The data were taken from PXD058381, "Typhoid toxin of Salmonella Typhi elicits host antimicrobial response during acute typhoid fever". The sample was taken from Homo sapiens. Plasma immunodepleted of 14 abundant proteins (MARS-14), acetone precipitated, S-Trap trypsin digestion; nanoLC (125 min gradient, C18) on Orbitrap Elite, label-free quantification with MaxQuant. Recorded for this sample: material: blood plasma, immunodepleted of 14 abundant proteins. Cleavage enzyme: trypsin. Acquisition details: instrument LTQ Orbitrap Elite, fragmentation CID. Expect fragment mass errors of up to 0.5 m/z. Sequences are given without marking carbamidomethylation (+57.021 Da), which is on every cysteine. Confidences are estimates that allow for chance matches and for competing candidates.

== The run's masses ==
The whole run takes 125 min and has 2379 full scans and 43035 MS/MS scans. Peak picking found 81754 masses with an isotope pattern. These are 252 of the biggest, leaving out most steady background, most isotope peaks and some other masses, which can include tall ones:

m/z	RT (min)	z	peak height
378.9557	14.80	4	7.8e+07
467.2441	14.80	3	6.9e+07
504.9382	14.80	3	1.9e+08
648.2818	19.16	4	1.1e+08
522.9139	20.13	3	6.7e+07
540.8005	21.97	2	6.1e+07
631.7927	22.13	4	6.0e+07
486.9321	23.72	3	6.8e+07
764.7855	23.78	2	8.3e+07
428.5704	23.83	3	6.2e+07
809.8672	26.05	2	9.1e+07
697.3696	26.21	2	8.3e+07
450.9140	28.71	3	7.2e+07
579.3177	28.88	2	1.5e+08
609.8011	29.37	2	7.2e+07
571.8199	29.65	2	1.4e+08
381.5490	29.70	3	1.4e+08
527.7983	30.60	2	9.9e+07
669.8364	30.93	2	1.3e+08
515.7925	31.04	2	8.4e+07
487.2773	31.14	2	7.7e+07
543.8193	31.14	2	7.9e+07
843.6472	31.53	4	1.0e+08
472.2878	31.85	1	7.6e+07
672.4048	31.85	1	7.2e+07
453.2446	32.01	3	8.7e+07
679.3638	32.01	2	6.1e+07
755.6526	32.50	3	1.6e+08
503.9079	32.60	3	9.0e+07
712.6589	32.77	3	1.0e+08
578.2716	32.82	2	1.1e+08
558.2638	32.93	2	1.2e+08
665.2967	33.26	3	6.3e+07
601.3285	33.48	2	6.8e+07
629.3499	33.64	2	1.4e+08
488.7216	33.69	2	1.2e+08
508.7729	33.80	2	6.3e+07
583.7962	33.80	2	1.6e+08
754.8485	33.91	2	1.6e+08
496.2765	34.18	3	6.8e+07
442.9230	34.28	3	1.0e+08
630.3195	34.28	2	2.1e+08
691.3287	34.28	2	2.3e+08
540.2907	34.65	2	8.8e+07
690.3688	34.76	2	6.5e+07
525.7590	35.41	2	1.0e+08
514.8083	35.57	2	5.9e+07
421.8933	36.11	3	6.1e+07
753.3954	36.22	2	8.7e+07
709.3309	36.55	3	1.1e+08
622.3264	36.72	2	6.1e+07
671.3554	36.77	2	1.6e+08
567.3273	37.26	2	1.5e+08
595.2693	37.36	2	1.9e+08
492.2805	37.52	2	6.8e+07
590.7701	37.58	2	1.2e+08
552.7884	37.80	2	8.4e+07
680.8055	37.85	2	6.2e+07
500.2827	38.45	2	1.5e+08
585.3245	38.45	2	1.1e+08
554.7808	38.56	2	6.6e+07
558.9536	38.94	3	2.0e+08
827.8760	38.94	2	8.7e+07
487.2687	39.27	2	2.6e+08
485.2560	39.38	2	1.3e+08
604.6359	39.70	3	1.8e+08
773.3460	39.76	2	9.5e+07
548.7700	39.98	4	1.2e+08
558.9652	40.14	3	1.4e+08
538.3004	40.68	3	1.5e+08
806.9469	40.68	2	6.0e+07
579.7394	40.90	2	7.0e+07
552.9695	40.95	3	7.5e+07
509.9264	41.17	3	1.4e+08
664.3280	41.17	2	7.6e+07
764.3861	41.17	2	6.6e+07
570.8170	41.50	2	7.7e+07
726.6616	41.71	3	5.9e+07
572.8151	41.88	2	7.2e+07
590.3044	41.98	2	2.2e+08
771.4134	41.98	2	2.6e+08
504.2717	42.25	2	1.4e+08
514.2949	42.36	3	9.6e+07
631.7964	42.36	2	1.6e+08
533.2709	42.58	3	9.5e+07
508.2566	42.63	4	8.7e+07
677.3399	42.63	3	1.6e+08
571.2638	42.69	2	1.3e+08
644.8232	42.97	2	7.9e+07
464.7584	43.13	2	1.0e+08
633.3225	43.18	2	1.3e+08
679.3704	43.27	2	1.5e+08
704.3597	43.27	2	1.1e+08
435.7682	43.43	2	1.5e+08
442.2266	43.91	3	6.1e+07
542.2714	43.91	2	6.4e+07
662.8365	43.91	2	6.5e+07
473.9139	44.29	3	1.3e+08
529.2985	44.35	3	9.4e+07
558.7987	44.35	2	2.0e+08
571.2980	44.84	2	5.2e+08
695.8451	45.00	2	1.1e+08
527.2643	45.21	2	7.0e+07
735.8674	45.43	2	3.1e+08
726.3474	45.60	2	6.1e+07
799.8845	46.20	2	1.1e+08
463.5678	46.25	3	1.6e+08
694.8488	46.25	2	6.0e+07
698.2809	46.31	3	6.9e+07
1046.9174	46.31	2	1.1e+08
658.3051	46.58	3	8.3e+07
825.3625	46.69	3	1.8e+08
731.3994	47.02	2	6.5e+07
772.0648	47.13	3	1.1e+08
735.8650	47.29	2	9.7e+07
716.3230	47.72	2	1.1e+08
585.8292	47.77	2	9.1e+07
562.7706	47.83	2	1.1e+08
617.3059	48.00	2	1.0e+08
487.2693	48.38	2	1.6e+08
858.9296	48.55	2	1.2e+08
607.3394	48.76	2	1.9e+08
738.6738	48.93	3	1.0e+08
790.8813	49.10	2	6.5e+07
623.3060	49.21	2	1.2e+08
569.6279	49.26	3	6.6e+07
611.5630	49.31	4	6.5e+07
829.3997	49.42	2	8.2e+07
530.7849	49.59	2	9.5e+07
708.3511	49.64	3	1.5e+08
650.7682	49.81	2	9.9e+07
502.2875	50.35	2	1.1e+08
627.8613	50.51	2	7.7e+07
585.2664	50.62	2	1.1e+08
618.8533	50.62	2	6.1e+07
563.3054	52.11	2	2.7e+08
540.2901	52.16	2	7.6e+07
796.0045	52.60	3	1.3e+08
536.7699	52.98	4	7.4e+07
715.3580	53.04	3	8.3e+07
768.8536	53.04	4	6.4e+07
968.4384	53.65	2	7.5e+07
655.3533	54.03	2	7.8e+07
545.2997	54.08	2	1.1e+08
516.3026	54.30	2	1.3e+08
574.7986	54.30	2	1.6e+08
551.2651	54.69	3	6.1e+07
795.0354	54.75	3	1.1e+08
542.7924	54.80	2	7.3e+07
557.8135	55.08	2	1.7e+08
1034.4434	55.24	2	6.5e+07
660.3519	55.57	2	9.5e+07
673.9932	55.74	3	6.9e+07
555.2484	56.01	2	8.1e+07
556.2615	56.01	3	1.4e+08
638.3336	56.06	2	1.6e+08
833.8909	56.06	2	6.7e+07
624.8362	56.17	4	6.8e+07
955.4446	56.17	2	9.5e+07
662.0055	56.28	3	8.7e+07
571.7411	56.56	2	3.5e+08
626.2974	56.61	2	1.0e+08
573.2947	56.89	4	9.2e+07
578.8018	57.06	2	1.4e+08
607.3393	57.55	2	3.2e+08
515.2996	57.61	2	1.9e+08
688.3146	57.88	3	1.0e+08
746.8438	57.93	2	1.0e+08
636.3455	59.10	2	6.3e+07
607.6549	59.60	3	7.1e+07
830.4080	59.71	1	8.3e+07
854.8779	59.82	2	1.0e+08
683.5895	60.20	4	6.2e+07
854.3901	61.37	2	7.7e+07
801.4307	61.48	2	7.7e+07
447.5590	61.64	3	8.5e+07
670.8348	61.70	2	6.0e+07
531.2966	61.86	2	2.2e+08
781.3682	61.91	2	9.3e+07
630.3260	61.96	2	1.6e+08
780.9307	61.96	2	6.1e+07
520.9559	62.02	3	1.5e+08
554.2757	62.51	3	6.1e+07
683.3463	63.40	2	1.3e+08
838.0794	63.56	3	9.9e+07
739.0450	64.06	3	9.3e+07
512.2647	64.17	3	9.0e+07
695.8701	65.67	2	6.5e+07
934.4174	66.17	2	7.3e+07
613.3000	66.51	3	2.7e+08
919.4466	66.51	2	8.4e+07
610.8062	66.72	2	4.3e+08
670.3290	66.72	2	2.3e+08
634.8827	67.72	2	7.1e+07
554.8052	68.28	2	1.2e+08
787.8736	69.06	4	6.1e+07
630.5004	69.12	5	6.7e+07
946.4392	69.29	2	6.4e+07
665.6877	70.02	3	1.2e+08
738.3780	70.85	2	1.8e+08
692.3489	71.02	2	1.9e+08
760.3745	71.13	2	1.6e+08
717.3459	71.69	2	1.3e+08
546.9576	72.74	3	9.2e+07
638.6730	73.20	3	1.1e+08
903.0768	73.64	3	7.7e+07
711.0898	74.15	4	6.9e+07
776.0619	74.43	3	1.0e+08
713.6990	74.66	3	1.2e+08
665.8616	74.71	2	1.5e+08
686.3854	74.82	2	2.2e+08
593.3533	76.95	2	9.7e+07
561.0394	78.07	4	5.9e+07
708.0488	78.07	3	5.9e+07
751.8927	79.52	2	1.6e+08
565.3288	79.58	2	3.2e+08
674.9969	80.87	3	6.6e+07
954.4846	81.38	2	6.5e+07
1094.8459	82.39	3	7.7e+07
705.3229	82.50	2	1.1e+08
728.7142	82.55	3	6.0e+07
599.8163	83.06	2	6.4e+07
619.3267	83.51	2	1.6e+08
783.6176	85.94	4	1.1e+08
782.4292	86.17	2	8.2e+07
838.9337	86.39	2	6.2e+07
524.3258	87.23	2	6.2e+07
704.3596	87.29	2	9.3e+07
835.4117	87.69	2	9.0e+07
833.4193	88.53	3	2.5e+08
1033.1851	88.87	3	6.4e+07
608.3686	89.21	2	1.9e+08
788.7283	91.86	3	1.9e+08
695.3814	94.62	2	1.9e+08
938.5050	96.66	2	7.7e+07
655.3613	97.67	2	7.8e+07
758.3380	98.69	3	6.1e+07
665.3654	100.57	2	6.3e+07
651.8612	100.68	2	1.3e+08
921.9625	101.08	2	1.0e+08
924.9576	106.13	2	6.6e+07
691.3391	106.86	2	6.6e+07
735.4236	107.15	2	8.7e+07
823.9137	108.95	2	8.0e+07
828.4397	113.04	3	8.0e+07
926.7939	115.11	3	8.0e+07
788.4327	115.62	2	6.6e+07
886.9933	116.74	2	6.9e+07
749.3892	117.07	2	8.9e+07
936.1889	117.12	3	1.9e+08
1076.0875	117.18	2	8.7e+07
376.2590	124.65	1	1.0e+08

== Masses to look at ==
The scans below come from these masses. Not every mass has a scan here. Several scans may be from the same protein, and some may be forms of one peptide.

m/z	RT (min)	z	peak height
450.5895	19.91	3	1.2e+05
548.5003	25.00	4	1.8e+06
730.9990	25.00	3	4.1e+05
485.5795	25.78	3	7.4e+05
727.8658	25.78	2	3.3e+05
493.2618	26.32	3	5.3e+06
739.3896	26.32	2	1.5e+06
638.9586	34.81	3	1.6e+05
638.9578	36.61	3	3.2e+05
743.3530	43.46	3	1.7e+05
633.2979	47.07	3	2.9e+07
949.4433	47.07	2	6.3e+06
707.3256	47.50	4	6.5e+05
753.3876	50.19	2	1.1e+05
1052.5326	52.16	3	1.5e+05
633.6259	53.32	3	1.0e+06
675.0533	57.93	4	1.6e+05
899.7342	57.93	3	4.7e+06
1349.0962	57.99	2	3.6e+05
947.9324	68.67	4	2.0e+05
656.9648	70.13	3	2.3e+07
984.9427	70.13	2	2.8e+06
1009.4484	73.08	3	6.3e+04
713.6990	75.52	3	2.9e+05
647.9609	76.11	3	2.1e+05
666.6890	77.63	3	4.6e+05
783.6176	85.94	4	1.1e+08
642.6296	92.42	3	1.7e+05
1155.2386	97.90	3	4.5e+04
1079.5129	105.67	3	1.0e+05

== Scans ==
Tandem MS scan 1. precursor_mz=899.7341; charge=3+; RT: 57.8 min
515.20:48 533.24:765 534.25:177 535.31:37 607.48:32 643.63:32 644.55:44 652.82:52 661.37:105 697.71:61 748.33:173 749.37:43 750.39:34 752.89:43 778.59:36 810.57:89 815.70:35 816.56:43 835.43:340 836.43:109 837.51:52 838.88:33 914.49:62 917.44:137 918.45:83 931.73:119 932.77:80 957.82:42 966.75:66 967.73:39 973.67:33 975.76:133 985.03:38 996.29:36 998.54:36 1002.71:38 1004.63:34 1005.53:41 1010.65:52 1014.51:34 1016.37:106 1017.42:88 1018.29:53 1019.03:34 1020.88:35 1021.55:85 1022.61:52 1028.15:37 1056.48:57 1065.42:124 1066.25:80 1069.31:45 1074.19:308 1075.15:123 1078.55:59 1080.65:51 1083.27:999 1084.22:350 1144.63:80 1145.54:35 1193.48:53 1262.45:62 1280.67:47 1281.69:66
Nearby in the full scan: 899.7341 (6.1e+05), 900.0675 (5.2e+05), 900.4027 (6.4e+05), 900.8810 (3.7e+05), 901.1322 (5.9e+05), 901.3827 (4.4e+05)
Assignment: TTGGKDEEVVQCLSDGWSSQPTCR, confident
Source protein: Coagulation factor XIII B chain (F13B, P05160)
Fragment assignments: 533.24 -> y4, 661.37 -> y5, 748.33 -> y6, 835.43 -> y7, 1021.55 -> y8, 1078.55 -> y9, 1193.48 -> y10, 1280.67 -> y11, 917.44 -> b9, 1144.63 -> b11, 652.82 -> b12 2+, 752.89 -> b14 2+, 810.57 -> b15 2+, 838.88 -> b16 2+, 975.76 -> b18 2+, 1019.03 -> b19 2+, 1083.27 -> b20 2+, 998.54 -> b10-H2O, 1074.19 -> b20-H2O 2+, 931.73 -> y16-H2O 2+ or b17 2+, 534.25 -> y4 iso1, 749.37 -> y6 iso1, 836.43 -> y7 iso1, 918.45 -> b9 iso1, 1022.61 -> y8 iso1, 1145.54 -> b11 iso1

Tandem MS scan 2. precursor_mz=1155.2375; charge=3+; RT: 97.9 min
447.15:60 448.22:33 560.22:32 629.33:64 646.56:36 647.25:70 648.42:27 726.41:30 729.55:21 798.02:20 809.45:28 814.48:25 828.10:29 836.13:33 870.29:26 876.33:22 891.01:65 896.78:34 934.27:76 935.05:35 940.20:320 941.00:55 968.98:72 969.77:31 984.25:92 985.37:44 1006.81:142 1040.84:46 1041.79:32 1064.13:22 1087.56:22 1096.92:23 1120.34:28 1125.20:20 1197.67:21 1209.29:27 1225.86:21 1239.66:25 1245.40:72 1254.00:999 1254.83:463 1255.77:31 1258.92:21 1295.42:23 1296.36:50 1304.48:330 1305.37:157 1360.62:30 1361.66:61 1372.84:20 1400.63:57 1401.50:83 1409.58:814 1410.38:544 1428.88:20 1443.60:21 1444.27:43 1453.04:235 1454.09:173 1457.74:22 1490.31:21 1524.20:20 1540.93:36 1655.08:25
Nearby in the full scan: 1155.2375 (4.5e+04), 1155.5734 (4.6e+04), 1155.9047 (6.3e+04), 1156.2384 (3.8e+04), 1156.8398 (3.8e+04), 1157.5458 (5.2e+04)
Assignment: (-17.03)-QGYDLSPLTPLSELSVQCNRGEVKYPLCTR, probable
Source protein: Coagulation factor XIII B chain (F13B, P05160)
Fragment assignments: 809.45 -> y6, 891.01 -> y14 2+, 984.25 -> y16 2+, 1254.00 -> y21 2+, 1304.48 -> y22 2+, 1453.04 -> y25 2+, 1006.81 -> y26 3+, 447.15 -> b4, 560.22 -> b5, 647.25 -> b6, 1361.66 -> y11-NH3, 1401.50 -> b25-NH3 2+, 1409.58 -> y24 2+ or b25 2+, 648.42 -> b6 iso1

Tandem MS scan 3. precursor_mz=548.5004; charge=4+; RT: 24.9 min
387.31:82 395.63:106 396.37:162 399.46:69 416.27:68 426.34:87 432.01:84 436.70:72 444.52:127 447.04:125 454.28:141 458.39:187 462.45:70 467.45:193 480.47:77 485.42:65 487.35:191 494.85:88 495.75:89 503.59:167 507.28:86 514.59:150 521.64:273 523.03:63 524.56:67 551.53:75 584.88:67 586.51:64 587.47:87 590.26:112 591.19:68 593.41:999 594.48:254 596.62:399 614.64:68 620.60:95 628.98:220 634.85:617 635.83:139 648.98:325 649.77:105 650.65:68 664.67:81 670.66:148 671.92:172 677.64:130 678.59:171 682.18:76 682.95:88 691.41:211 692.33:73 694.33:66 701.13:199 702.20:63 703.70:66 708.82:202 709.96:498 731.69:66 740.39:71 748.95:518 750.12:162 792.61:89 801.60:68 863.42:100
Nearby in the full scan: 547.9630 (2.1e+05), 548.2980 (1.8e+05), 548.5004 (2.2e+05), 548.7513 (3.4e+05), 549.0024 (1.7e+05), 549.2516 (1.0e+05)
Assignment: CEDGKWTEPPKCIEGQEK, confident
Source protein: Coagulation factor XIII B chain (F13B, P05160)
Fragment assignments: 863.42 -> y7, 593.41 -> y10 2+, 634.85 -> y16 3+, 648.98 -> y11-H2O 2+, 590.26 -> y5 or b5, 596.62 -> y15 3+ or b15 3+

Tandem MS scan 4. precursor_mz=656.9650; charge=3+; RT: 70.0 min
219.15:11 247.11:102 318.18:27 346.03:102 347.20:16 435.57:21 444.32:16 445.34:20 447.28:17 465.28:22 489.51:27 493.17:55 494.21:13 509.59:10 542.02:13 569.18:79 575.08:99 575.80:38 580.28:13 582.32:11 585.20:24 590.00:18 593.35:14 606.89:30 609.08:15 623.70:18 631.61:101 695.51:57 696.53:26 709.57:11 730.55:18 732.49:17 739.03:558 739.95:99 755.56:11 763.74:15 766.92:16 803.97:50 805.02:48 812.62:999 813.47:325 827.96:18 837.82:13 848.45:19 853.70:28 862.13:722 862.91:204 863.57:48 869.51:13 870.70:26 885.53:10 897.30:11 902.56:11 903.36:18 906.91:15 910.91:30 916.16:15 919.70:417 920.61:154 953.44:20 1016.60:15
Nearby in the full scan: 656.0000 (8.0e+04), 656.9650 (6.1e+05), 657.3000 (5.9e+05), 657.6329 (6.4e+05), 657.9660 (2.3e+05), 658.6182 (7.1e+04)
Assignment: MDVFSQNMFCAGHPSLK, confident
Source protein: Complement C1r subcomponent (C1R, P00736)
Fragment assignments: 435.57 -> y8 2+, 631.61 -> y11 2+, 695.51 -> y12 2+, 739.03 -> y13 2+, 812.62 -> y14 2+, 862.13 -> y15 2+, 575.08 -> y15 3+, 919.70 -> y16 2+, 247.11 -> b2, 346.03 -> b3, 493.17 -> b4, 318.18 -> a3, 465.28 -> a4, 494.21 -> b4 iso1

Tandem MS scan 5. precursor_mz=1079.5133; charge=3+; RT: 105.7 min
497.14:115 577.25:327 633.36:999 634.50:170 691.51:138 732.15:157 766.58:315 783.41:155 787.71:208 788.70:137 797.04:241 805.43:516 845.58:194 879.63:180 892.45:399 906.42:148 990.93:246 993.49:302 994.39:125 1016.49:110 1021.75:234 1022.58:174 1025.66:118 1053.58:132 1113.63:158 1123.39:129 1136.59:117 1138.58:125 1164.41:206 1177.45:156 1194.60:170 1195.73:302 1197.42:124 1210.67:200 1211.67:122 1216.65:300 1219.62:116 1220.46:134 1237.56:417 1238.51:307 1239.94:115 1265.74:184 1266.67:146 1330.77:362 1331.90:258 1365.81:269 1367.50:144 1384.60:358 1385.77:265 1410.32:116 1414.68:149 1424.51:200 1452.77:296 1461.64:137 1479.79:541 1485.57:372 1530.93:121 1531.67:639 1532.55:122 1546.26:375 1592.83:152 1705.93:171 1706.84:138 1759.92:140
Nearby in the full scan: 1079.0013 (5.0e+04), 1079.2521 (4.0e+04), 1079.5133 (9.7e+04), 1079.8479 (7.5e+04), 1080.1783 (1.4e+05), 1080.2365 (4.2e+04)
Assignment: (-17.03)-QRPPDLDTSSNAVDLLFFTDESGDSRGWK, confident
Source protein: Complement C1r subcomponent (C1R, P00736)
Fragment assignments: 633.36 -> y5, 892.45 -> y8, 1136.59 -> y10, 1237.56 -> y11, 1384.60 -> y12, 1531.67 -> y13, 766.58 -> y13 2+, 879.63 -> y15 2+, 1330.77 -> y24 2+, 1485.57 -> y27 2+, 577.25 -> b5, 906.42 -> b8, 993.49 -> b9, 1194.60 -> b11, 1479.79 -> b14, 1592.83 -> b15, 797.04 -> b15 2+, 1705.93 -> b16, 1424.51 -> b26 2+, 1452.77 -> b27 2+, 1219.62 -> y11-H2O, 1113.63 -> y20-H2O 2+, 1177.45 -> b11-NH3, 1461.64 -> b14-H2O, 805.43 -> y7 or b7, 1216.65 -> y22 2+ or b22 2+, 634.50 -> y5 iso1, 994.39 -> b9 iso1, 1238.51 -> y11 iso1, 1385.77 -> y12 iso1, 1532.55 -> y13 iso1, 1706.84 -> b16 iso1

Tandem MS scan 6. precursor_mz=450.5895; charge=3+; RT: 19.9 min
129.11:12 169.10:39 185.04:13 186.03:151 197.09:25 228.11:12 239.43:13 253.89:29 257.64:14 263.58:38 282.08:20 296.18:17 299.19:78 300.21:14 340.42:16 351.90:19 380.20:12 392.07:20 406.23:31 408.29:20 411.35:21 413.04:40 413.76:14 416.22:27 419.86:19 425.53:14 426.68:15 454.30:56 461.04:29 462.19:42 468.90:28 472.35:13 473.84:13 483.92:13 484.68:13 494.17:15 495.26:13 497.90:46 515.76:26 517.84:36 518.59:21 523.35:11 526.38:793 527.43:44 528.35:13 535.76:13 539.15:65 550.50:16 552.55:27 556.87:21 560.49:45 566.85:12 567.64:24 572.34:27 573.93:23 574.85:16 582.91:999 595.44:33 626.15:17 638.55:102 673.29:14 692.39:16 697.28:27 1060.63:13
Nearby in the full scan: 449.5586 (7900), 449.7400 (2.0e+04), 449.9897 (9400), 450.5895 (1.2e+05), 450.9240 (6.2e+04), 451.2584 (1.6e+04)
Assignment: GQLGSPLGNPPGKK, confident
Source protein: Complement C1r subcomponent (C1R, P00736)
Fragment assignments: 697.28 -> y7, 454.30 -> y9 2+, 497.90 -> y10 2+, 582.91 -> y12 2+, 186.03 -> b2, 299.19 -> b3, 411.35 -> y4-H2O, 573.93 -> y12-H2O 2+, 169.10 -> b2-NH3, 526.38 -> y5 or y11 2+

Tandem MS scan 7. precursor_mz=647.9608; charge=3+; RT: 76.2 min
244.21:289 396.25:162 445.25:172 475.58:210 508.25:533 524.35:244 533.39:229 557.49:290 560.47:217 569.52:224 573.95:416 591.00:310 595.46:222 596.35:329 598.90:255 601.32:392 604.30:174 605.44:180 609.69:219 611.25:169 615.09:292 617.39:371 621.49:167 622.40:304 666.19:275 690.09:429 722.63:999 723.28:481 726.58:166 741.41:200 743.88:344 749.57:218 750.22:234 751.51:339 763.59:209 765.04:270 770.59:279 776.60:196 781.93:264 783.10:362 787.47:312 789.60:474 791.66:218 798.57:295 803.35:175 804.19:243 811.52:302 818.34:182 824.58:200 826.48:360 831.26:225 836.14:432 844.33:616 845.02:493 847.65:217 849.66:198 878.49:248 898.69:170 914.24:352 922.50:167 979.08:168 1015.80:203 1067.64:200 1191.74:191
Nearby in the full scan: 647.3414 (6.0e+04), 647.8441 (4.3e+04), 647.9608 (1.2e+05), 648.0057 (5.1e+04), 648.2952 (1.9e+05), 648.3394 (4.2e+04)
Assignment: (+27.99)-ILNEMRDQYEQM(+15.99)AEK, likely
Source protein: Keratin, type I cytoskeletal 16 (KRT16, P08779) (or a close relative), a common contaminant, if the peptide is right
Fragment assignments: 622.40 -> y5, 751.51 -> y6, 914.24 -> y7, 723.28 -> y11 2+, 787.47 -> y12 2+, 844.33 -> y13 2+, 601.32 -> y14 3+, 1191.74 -> b9, 596.35 -> b9 2+, 798.57 -> b12 2+, 898.69 -> b14 2+, 604.30 -> y5-H2O, 605.44 -> y5-NH3, 789.60 -> b12-H2O 2+

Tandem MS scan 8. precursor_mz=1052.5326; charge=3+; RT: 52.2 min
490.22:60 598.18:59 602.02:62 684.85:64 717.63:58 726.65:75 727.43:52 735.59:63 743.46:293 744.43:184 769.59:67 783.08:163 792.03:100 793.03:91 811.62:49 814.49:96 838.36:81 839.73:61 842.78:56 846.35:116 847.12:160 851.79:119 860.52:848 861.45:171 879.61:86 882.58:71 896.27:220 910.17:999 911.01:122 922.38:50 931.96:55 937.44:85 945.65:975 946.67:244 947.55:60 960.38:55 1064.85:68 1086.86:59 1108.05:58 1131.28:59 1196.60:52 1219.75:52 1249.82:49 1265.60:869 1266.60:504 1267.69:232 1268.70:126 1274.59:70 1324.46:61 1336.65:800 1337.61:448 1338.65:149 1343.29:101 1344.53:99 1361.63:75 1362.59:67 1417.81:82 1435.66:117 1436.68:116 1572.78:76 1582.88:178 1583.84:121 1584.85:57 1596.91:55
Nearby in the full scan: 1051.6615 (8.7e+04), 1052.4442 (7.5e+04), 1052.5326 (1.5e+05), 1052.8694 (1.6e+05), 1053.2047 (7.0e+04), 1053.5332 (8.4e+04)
Assignment: FLQEQGHRAEATTLHVAPQGTAMAVSTFR isolated at M+1, probable
Source protein: Complement component C8 gamma chain (C8G, P07360)
Fragment assignments: 1265.60 -> y12, 1336.65 -> y13, 1435.66 -> y14, 1572.78 -> y15, 1196.60 -> b10, 684.85 -> b12 2+, 735.59 -> b13 2+, 1582.88 -> b14, 792.03 -> b14 2+, 860.52 -> b15 2+, 910.17 -> b16 2+, 945.65 -> b17 2+, 1086.86 -> b20 2+, 783.08 -> b14-H2O 2+, 851.79 -> b15-H2O 2+ or b15-NH3 2+, 1266.60 -> y12 iso1, 1337.61 -> y13 iso1, 1436.68 -> y14 iso1, 1583.84 -> b14 iso1

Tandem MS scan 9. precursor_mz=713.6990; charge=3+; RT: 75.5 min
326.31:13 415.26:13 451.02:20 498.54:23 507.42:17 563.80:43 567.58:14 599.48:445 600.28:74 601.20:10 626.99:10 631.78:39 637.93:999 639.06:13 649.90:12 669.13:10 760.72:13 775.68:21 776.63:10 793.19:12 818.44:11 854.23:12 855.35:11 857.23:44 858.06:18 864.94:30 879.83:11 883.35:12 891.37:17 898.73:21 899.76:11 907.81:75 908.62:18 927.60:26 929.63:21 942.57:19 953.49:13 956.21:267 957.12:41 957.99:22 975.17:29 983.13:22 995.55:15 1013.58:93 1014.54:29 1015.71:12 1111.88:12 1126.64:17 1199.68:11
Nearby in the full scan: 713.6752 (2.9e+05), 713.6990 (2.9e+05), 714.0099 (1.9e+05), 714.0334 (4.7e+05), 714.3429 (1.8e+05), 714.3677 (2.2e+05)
Assignment: RDLDAITDISPKQSTHGER, probable
Source protein: Zinc finger protein with KRAB and SCAN domains 5 (ZKSCAN5, Q9Y2L8)
Fragment assignments: 563.80 -> y10 2+, 451.02 -> b8 2+, 1013.58 -> b9, 599.48 -> y5 or b11 2+, 1014.54 -> b9 iso1

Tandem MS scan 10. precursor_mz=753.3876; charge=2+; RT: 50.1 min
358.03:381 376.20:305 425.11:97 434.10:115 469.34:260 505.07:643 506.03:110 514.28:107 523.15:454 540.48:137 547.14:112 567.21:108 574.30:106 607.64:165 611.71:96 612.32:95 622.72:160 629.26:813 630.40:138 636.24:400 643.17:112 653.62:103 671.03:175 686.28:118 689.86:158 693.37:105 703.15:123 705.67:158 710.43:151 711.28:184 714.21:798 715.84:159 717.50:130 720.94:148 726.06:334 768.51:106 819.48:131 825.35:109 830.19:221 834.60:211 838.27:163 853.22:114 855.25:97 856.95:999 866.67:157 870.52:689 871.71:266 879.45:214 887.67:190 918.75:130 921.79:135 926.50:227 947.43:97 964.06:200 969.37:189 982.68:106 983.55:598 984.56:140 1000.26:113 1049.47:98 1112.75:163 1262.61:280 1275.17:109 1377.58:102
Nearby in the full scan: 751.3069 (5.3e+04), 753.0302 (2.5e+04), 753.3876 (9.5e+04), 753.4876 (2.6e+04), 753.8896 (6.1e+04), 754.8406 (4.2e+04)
Assignment: (+27.99)-YTTEIIKCPQPK, probable
Source protein: Complement C1r subcomponent (C1R, P00736)
Fragment assignments: 469.34 -> y4, 629.26 -> y5, 870.52 -> y7, 983.55 -> y8, 1112.75 -> y9, 523.15 -> b4, 636.24 -> b5, 1262.61 -> b10, 612.32 -> y5-NH3, 376.20 -> b3-H2O, 630.40 -> y5 iso1, 871.71 -> y7 iso1, 984.56 -> y8 iso1

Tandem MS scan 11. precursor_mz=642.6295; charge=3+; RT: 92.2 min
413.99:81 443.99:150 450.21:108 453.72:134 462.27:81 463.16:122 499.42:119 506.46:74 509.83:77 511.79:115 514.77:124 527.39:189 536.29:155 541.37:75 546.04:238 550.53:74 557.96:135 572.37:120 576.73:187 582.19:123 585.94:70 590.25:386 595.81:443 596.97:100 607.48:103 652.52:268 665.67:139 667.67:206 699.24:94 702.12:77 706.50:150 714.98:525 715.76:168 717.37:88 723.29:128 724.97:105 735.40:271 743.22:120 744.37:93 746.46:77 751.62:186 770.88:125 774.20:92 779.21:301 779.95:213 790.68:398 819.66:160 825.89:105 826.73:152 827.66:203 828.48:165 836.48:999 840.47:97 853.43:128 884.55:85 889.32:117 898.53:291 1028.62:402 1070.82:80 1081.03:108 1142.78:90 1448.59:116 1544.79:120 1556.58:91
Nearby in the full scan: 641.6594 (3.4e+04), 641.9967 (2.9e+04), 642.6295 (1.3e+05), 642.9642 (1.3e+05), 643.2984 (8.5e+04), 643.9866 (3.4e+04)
Assignment: (+27.99)-ILNEMRDQYEQMAEK, likely
Source protein: Keratin, type I cytoskeletal 16 (KRT16, P08779) (or a close relative), a common contaminant, if the peptide is right
Fragment assignments: 735.40 -> y6, 898.53 -> y7, 714.98 -> y11 2+, 779.21 -> y12 2+, 836.48 -> y13 2+, 595.81 -> y14 3+, 1028.62 -> b8, 514.77 -> b8 2+, 1448.59 -> b11, 724.97 -> b11 2+, 790.68 -> b12 2+, 825.89 -> b13 2+, 717.37 -> y6-H2O

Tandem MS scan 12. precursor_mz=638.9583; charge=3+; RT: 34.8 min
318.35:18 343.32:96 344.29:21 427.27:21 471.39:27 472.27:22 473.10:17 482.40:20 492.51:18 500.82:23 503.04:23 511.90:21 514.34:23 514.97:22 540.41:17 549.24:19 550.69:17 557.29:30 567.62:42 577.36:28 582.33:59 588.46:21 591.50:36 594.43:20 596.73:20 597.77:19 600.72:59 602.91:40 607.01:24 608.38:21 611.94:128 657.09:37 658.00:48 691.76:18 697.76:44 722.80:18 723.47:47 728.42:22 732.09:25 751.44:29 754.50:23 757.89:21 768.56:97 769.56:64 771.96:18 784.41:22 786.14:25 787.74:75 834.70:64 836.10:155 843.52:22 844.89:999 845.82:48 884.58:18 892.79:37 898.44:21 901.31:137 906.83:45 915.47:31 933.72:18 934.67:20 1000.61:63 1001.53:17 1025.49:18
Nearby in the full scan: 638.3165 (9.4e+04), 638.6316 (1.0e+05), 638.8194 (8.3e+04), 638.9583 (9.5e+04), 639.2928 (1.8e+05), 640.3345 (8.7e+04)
Assignment: ILNEMRDQYEQ(+0.98)M(+15.99)AEK, possible; else ILN(+0.98)EMRDQYEQM(+15.99)AEK, unlikely
These differ only in where the modification sits.
Source protein: Keratin, type I cytoskeletal 16 (KRT16, P08779) (or a close relative), a common contaminant, if the peptide is right
Fragment assignments for the leading candidate: 915.47 -> y7, 658.00 -> y10 2+, 723.47 -> y11 2+, 844.89 -> y13 2+, 901.31 -> y14 2+, 1000.61 -> b8, 500.82 -> b8 2+, 582.33 -> b9 2+, 836.10 -> y13-H2O 2+, 1001.53 -> b8 iso1

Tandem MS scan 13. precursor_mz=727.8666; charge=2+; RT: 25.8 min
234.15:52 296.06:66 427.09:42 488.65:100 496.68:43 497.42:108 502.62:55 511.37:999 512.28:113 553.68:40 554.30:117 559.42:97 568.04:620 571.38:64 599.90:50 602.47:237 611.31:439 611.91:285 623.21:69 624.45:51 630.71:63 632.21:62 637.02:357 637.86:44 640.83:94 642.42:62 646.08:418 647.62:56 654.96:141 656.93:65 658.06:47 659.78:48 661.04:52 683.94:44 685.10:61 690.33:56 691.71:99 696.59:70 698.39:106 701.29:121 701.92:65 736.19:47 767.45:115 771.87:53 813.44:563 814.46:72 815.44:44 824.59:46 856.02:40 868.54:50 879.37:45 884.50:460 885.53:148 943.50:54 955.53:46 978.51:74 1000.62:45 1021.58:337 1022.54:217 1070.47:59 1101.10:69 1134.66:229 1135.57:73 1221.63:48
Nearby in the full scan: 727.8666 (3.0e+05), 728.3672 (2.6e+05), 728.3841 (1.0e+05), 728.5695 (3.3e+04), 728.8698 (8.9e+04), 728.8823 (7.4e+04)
Assignment: RLLEGEDAHLSSQ, confident
Source protein: Keratin, type I cytoskeletal 16 (KRT16, P08779) (or a close relative), a common contaminant
Fragment assignments: 234.15 -> y2, 571.38 -> y5, 642.42 -> y6, 943.50 -> y9, 698.39 -> b6, 813.44 -> b7, 884.50 -> b8, 1021.58 -> b9, 511.37 -> b9 2+, 1134.66 -> b10, 568.04 -> b10 2+, 1221.63 -> b11, 611.31 -> b11 2+, 654.96 -> b12 2+, 554.30 -> y5-NH3, 640.83 -> y12-H2O 2+, 602.47 -> b11-H2O 2+, 814.46 -> b7 iso1, 885.53 -> b8 iso1, 1022.54 -> b9 iso1, 1135.57 -> b10 iso1

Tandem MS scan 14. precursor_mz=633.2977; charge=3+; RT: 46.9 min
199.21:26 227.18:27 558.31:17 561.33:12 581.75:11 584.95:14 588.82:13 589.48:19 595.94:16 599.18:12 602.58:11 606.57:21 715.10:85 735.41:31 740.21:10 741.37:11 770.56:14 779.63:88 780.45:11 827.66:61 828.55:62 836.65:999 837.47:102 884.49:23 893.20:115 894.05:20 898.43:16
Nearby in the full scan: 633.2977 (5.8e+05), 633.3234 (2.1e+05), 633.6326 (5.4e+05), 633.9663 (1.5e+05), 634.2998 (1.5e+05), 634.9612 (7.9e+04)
Assignment: ILNEMRDQYEQMAEK, confident
Source protein: Keratin, type I cytoskeletal 16 (KRT16, P08779) (or a close relative), a common contaminant
Fragment assignments: 606.57 -> y5, 735.41 -> y6, 898.43 -> y7, 715.10 -> y11 2+, 779.63 -> y12 2+, 836.65 -> y13 2+, 893.20 -> y14 2+, 227.18 -> b2, 827.66 -> y13-H2O 2+, 199.21 -> a2

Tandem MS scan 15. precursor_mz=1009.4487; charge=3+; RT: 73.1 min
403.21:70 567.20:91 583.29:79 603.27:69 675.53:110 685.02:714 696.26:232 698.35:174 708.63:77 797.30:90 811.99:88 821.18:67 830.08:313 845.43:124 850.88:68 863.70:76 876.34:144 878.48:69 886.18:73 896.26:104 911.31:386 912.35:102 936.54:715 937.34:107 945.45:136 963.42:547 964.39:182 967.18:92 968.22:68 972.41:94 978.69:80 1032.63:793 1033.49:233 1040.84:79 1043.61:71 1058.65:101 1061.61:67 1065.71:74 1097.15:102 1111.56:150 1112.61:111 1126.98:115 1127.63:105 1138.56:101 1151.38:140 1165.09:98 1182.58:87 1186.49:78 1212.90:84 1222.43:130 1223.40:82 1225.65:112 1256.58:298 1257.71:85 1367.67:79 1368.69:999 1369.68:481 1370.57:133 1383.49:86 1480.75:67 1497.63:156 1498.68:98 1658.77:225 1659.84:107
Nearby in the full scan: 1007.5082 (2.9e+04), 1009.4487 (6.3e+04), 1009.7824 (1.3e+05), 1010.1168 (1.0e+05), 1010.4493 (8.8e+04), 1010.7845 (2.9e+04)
Assignment: CEQGKWSSPPVCLEPCTVNVDYMNR, confident
Source protein: Coagulation factor XIII B chain (F13B, P05160)
Fragment assignments: 583.29 -> y4, 698.35 -> y5, 797.30 -> y6, 911.31 -> y7, 1111.56 -> y9, 1368.69 -> y11, 685.02 -> y11 2+, 1497.63 -> y12, 886.18 -> y14 2+, 1032.63 -> y17 2+, 1212.90 -> y20 2+, 603.27 -> b5, 876.34 -> b7, 963.42 -> b8, 1256.58 -> b11, 708.63 -> b12 2+, 1658.77 -> b14, 830.08 -> b14 2+, 878.48 -> b15 2+, 1058.65 -> b18 2+, 1165.09 -> b20 2+, 1222.43 -> b21 2+, 403.21 -> y3-NH3, 945.45 -> b8-H2O, 912.35 -> y7 iso1, 964.39 -> b8 iso1, 1112.61 -> y9 iso1, 1257.71 -> b11 iso1, 1498.68 -> y12 iso1, 1659.84 -> b14 iso1

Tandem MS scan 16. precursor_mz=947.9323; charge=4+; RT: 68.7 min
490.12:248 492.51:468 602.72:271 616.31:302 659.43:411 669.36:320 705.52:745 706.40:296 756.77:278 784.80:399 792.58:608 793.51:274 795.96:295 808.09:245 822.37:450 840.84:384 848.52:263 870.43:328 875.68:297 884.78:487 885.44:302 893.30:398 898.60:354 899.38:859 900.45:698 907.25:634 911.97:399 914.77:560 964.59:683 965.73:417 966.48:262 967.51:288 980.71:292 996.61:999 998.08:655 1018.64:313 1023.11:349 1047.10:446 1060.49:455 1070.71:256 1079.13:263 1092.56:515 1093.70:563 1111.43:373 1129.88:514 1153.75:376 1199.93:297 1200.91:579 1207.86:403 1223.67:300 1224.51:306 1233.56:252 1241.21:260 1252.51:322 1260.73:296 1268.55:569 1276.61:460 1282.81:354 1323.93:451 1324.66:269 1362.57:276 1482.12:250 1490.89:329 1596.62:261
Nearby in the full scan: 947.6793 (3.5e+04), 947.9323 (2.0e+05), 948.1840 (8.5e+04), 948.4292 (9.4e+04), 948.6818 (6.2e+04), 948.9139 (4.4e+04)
Assignment: NRMDVFSQNMFCAGHPSLKQDACQGDSGGVFAVR isolated at M+2, probable; else NRMDVFSQN(+0.98)MFCAGHPSLKQDACQGDSGGVFAVR isolated at M+1, unlikely
A deamidated peptide is hard to tell from a heavier isotope of the unmodified one.
Source protein: Complement C1r subcomponent (C1R, P00736)
Fragment assignments for the leading candidate: 492.51 -> y4, 705.52 -> y7, 792.58 -> y8, 964.59 -> y10, 1252.51 -> y12, 1323.93 -> y13, 996.61 -> y19 2+, 1093.70 -> y21 2+, 1282.81 -> y24 2+, 616.31 -> b5, 490.12 -> b8 2+, 1223.67 -> b10, 898.60 -> b15 2+, 1047.10 -> b18 2+, 1111.43 -> b19 2+, 1268.55 -> b22 2+, 899.38 -> y25 3+ or b23 3+, 1092.56 -> y11 or b9, 706.40 -> y7 iso1, 793.51 -> y8 iso1, 965.73 -> y10 iso1

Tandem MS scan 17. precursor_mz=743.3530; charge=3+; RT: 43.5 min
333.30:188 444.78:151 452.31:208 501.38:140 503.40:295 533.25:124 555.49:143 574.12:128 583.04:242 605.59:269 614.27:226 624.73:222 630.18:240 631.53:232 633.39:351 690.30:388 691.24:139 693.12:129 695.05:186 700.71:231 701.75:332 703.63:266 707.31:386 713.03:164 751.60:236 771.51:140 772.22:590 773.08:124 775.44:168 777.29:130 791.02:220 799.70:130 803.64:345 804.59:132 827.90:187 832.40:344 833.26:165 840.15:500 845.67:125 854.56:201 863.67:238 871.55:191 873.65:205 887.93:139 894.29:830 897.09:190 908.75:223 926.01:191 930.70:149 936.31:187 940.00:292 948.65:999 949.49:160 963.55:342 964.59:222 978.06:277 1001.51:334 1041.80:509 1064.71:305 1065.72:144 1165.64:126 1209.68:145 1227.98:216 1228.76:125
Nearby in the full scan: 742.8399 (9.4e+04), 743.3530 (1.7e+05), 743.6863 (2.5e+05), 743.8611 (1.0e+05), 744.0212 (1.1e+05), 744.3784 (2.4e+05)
Assignment: AGSRESEQGVYTCTAQGIWK, confident
Source protein: Complement C1r subcomponent (C1R, P00736)
Fragment assignments: 333.30 -> y2, 503.40 -> y4, 631.53 -> y5, 803.64 -> y7, 963.55 -> y8, 1064.71 -> y9, 845.67 -> b8, 1001.51 -> b10, 583.04 -> b11 2+, 633.39 -> b12 2+, 799.70 -> b15 2+, 863.67 -> b16 2+, 948.65 -> b18 2+, 1041.80 -> b19 2+, 574.12 -> b11-H2O 2+, 501.38 -> b5 or b10 2+, 804.59 -> y7 iso1, 964.59 -> y8 iso1, 1065.72 -> y9 iso1

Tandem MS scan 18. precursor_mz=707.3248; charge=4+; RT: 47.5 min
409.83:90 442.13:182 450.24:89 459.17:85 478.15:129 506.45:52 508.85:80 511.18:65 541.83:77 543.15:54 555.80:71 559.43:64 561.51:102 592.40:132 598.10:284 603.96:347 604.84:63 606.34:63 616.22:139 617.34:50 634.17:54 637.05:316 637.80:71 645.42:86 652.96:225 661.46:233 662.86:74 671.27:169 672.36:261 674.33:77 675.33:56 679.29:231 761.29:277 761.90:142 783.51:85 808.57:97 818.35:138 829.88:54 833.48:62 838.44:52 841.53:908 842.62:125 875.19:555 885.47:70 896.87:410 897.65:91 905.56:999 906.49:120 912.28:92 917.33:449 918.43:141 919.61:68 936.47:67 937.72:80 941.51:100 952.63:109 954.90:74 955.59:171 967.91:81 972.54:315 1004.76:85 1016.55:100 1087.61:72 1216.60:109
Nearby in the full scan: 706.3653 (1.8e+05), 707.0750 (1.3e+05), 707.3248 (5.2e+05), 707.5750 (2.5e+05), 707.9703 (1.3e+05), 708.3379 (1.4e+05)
Assignment: TTGGKDEEVVQCLSDGWSSQPTCRK isolated at M+1, likely
Source protein: Coagulation factor XIII B chain (F13B, P05160), if the peptide is right
Fragment assignments: 761.29 -> y13 2+, 841.53 -> y14 2+, 561.51 -> y14 3+, 905.56 -> y15 2+, 954.90 -> y16 2+, 637.05 -> y16 3+, 1004.76 -> y17 2+, 875.19 -> y23 3+, 818.35 -> b8, 409.83 -> b8 2+, 917.33 -> b9, 459.17 -> b9 2+, 1016.55 -> b10, 508.85 -> b10 2+, 652.96 -> b12 2+, 543.15 -> b6-NH3, 671.27 -> b7-H2O, 672.36 -> b7-NH3, 829.88 -> b16-H2O 2+, 603.96 -> y10 2+ or y15 3+, 661.46 -> y5 or y11 2+, 918.43 -> b9 iso1

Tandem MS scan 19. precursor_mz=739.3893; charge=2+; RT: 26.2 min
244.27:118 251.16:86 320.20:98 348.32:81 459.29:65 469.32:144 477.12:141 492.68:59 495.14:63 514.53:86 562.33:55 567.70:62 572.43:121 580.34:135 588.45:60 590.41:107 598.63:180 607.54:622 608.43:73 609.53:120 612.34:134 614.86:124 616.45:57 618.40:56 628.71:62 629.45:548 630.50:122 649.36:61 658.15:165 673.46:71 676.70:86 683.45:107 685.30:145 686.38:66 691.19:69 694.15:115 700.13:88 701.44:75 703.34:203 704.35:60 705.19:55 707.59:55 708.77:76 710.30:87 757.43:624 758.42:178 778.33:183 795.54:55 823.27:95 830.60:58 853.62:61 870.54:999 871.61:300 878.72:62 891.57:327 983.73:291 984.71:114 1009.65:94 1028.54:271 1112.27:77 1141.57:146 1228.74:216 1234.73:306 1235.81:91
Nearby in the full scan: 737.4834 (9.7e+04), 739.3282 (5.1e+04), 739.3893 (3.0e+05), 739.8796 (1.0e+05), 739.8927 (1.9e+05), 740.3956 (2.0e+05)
Relative to scan 10, this peptide measures about 28.00 Da lighter. Shared peaks include that scan's y4, y5, y7 and y8. Moved by the same mass: that scan's b4 to 495.14, b10 to 1234.73.
Assignment: YTTEIIKCPQPK, confident
Source protein: Complement C1r subcomponent (C1R, P00736)
Fragment assignments: 244.27 -> y2, 469.32 -> y4, 629.45 -> y5, 757.43 -> y6, 870.54 -> y7, 983.73 -> y8, 607.54 -> y10 2+, 658.15 -> y11 2+, 495.14 -> b4, 1009.65 -> b8, 1234.73 -> b10, 612.34 -> y5-NH3, 853.62 -> y7-NH3, 348.32 -> b3-H2O, 590.41 -> b5-H2O, 580.34 -> a5, 630.50 -> y5 iso1, 758.42 -> y6 iso1, 871.61 -> y7 iso1, 984.71 -> y8 iso1, 1235.81 -> b10 iso1

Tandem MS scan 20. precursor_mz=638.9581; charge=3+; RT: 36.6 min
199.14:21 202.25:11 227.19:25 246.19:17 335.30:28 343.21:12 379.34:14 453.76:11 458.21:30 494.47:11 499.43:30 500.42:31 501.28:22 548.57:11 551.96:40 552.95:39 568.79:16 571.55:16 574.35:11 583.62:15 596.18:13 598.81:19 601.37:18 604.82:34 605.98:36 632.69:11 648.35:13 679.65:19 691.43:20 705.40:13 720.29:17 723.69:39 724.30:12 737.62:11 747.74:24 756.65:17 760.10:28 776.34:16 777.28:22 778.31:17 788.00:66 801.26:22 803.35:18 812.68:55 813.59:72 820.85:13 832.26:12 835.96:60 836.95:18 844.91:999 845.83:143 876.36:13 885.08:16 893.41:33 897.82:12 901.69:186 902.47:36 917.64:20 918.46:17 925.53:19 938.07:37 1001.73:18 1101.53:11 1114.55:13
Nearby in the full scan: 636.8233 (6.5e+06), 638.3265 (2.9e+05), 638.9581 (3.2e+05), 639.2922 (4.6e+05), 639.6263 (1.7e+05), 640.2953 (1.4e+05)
Assignment: ILNEMRDQ(+0.98)YEQM(+15.99)AEK, possible; else ILNEMRDQYEQ(+0.98)M(+15.99)AEK, possible
These differ only in where the modification sits.
Source protein: Keratin, type I cytoskeletal 16 (KRT16, P08779) (or a close relative), a common contaminant
Fragment assignments for the leading candidate: 788.00 -> y12 2+, 844.91 -> y13 2+, 901.69 -> y14 2+, 227.19 -> b2, 835.96 -> y13-H2O 2+, 199.14 -> a2

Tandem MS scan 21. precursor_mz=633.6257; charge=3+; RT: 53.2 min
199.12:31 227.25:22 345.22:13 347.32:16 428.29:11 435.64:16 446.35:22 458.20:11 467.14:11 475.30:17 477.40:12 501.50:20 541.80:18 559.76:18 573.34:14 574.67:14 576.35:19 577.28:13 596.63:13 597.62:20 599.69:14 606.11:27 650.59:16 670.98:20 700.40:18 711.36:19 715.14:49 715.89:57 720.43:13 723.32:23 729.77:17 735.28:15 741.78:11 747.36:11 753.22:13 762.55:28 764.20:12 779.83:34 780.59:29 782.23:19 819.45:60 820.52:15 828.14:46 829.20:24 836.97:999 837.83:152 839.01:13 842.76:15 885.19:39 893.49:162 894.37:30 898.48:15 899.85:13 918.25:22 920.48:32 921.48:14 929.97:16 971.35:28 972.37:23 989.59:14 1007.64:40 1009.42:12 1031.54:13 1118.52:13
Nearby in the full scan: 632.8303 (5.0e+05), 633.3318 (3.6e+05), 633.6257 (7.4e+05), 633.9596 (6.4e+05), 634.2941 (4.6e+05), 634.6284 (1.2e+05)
Relative to scan 14, the neutral mass is about 0.98 Da heavier. The peaks in common include that scan's b2, y5, y12 2+, y13 2+ and y14 2+.
Assignment: ILNEMRDQ(+0.98)YEQMAEK, possible; else ILN(+0.98)EMRDQYEQMAEK, unlikely
These differ only in where the modification sits.
Source protein: Keratin, type I cytoskeletal 16 (KRT16, P08779) (or a close relative), a common contaminant
Fragment assignments for the leading candidate: 606.11 -> y5, 779.83 -> y12 2+, 836.97 -> y13 2+, 893.49 -> y14 2+, 227.25 -> b2, 501.50 -> b8 2+, 199.12 -> a2

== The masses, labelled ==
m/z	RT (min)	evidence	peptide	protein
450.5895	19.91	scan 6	GQLGSPLGNPPGKK	C1R
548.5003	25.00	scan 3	CEDGKWTEPPKCIEGQEK	F13B
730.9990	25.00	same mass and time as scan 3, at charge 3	CEDGKWTEPPKCIEGQEK	F13B
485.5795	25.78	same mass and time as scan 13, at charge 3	RLLEGEDAHLSSQ	KRT16 (or a close relative), a contaminant
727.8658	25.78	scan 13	RLLEGEDAHLSSQ	KRT16 (or a close relative), a contaminant
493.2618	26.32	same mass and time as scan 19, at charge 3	YTTEIIKCPQPK	C1R
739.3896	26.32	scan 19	YTTEIIKCPQPK	C1R
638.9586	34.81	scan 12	ILNEMRDQYEQ(+0.98)M(+15.99)AEK (uncertain)	KRT16 (or a close relative), a contaminant, if the peptide is right
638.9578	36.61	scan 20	ILNEMRDQ(+0.98)YEQM(+15.99)AEK (site uncertain)	KRT16 (or a close relative), a contaminant
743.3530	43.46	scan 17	AGSRESEQGVYTCTAQGIWK	C1R
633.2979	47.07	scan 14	ILNEMRDQYEQMAEK	KRT16 (or a close relative), a contaminant
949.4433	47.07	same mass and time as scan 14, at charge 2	ILNEMRDQYEQMAEK	KRT16 (or a close relative), a contaminant
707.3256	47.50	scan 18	TTGGKDEEVVQCLSDGWSSQPTCRK isolated at M+1 (uncertain)	F13B, if the peptide is right
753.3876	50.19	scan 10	(+27.99)-YTTEIIKCPQPK	C1R
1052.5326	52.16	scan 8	FLQEQGHRAEATTLHVAPQGTAMAVSTFR isolated at M+1	C8G
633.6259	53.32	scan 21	ILNEMRDQ(+0.98)YEQMAEK (site uncertain)	KRT16 (or a close relative), a contaminant
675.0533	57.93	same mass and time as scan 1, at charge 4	TTGGKDEEVVQCLSDGWSSQPTCR	F13B
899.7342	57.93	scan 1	TTGGKDEEVVQCLSDGWSSQPTCR	F13B
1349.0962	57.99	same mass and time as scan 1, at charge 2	TTGGKDEEVVQCLSDGWSSQPTCR	F13B
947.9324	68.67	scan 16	NRMDVFSQNMFCAGHPSLKQDACQGDSGGVFAVR isolated at M+2	C1R
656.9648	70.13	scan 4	MDVFSQNMFCAGHPSLK	C1R
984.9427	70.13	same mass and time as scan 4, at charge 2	MDVFSQNMFCAGHPSLK	C1R
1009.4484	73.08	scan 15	CEQGKWSSPPVCLEPCTVNVDYMNR	F13B
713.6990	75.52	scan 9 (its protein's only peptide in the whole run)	RDLDAITDISPKQSTHGER	ZKSCAN5 (rests on one peptide)
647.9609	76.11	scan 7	(+27.99)-ILNEMRDQYEQM(+15.99)AEK (uncertain)	KRT16 (or a close relative), a contaminant, if the peptide is right
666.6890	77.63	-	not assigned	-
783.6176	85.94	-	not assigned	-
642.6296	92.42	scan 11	(+27.99)-ILNEMRDQYEQMAEK (uncertain)	KRT16 (or a close relative), a contaminant, if the peptide is right
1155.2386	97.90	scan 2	(-17.03)-QGYDLSPLTPLSELSVQCNRGEVKYPLCTR	F13B
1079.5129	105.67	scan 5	(-17.03)-QRPPDLDTSSNAVDLLFFTDESGDSRGWK	C1R

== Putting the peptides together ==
- Scans 1, 2, 3 and 15: 4 peptides of Coagulation factor XIII B chain (F13B, P05160). These scans cover residues 124-147, 316-333, 439-463 and 488-517 of its 661 residues. Scan 18 may belong here too.
- Scans 4, 5, 6, 10, 16, 17 and 19: 6 peptides of Complement C1r subcomponent (C1R, P00736). These scans cover residues 90-103, 271-299, 302-313, 417-436 and 628-661 of its 705 residues.
- Scans 13, 14, 20 and 21: 2 peptides of Keratin, type I cytoskeletal 16 (KRT16, P08779), a common contaminant. These scans cover residues 285-299 and 419-431 of its 473 residues. Scans 7, 11 and 12 may belong here too.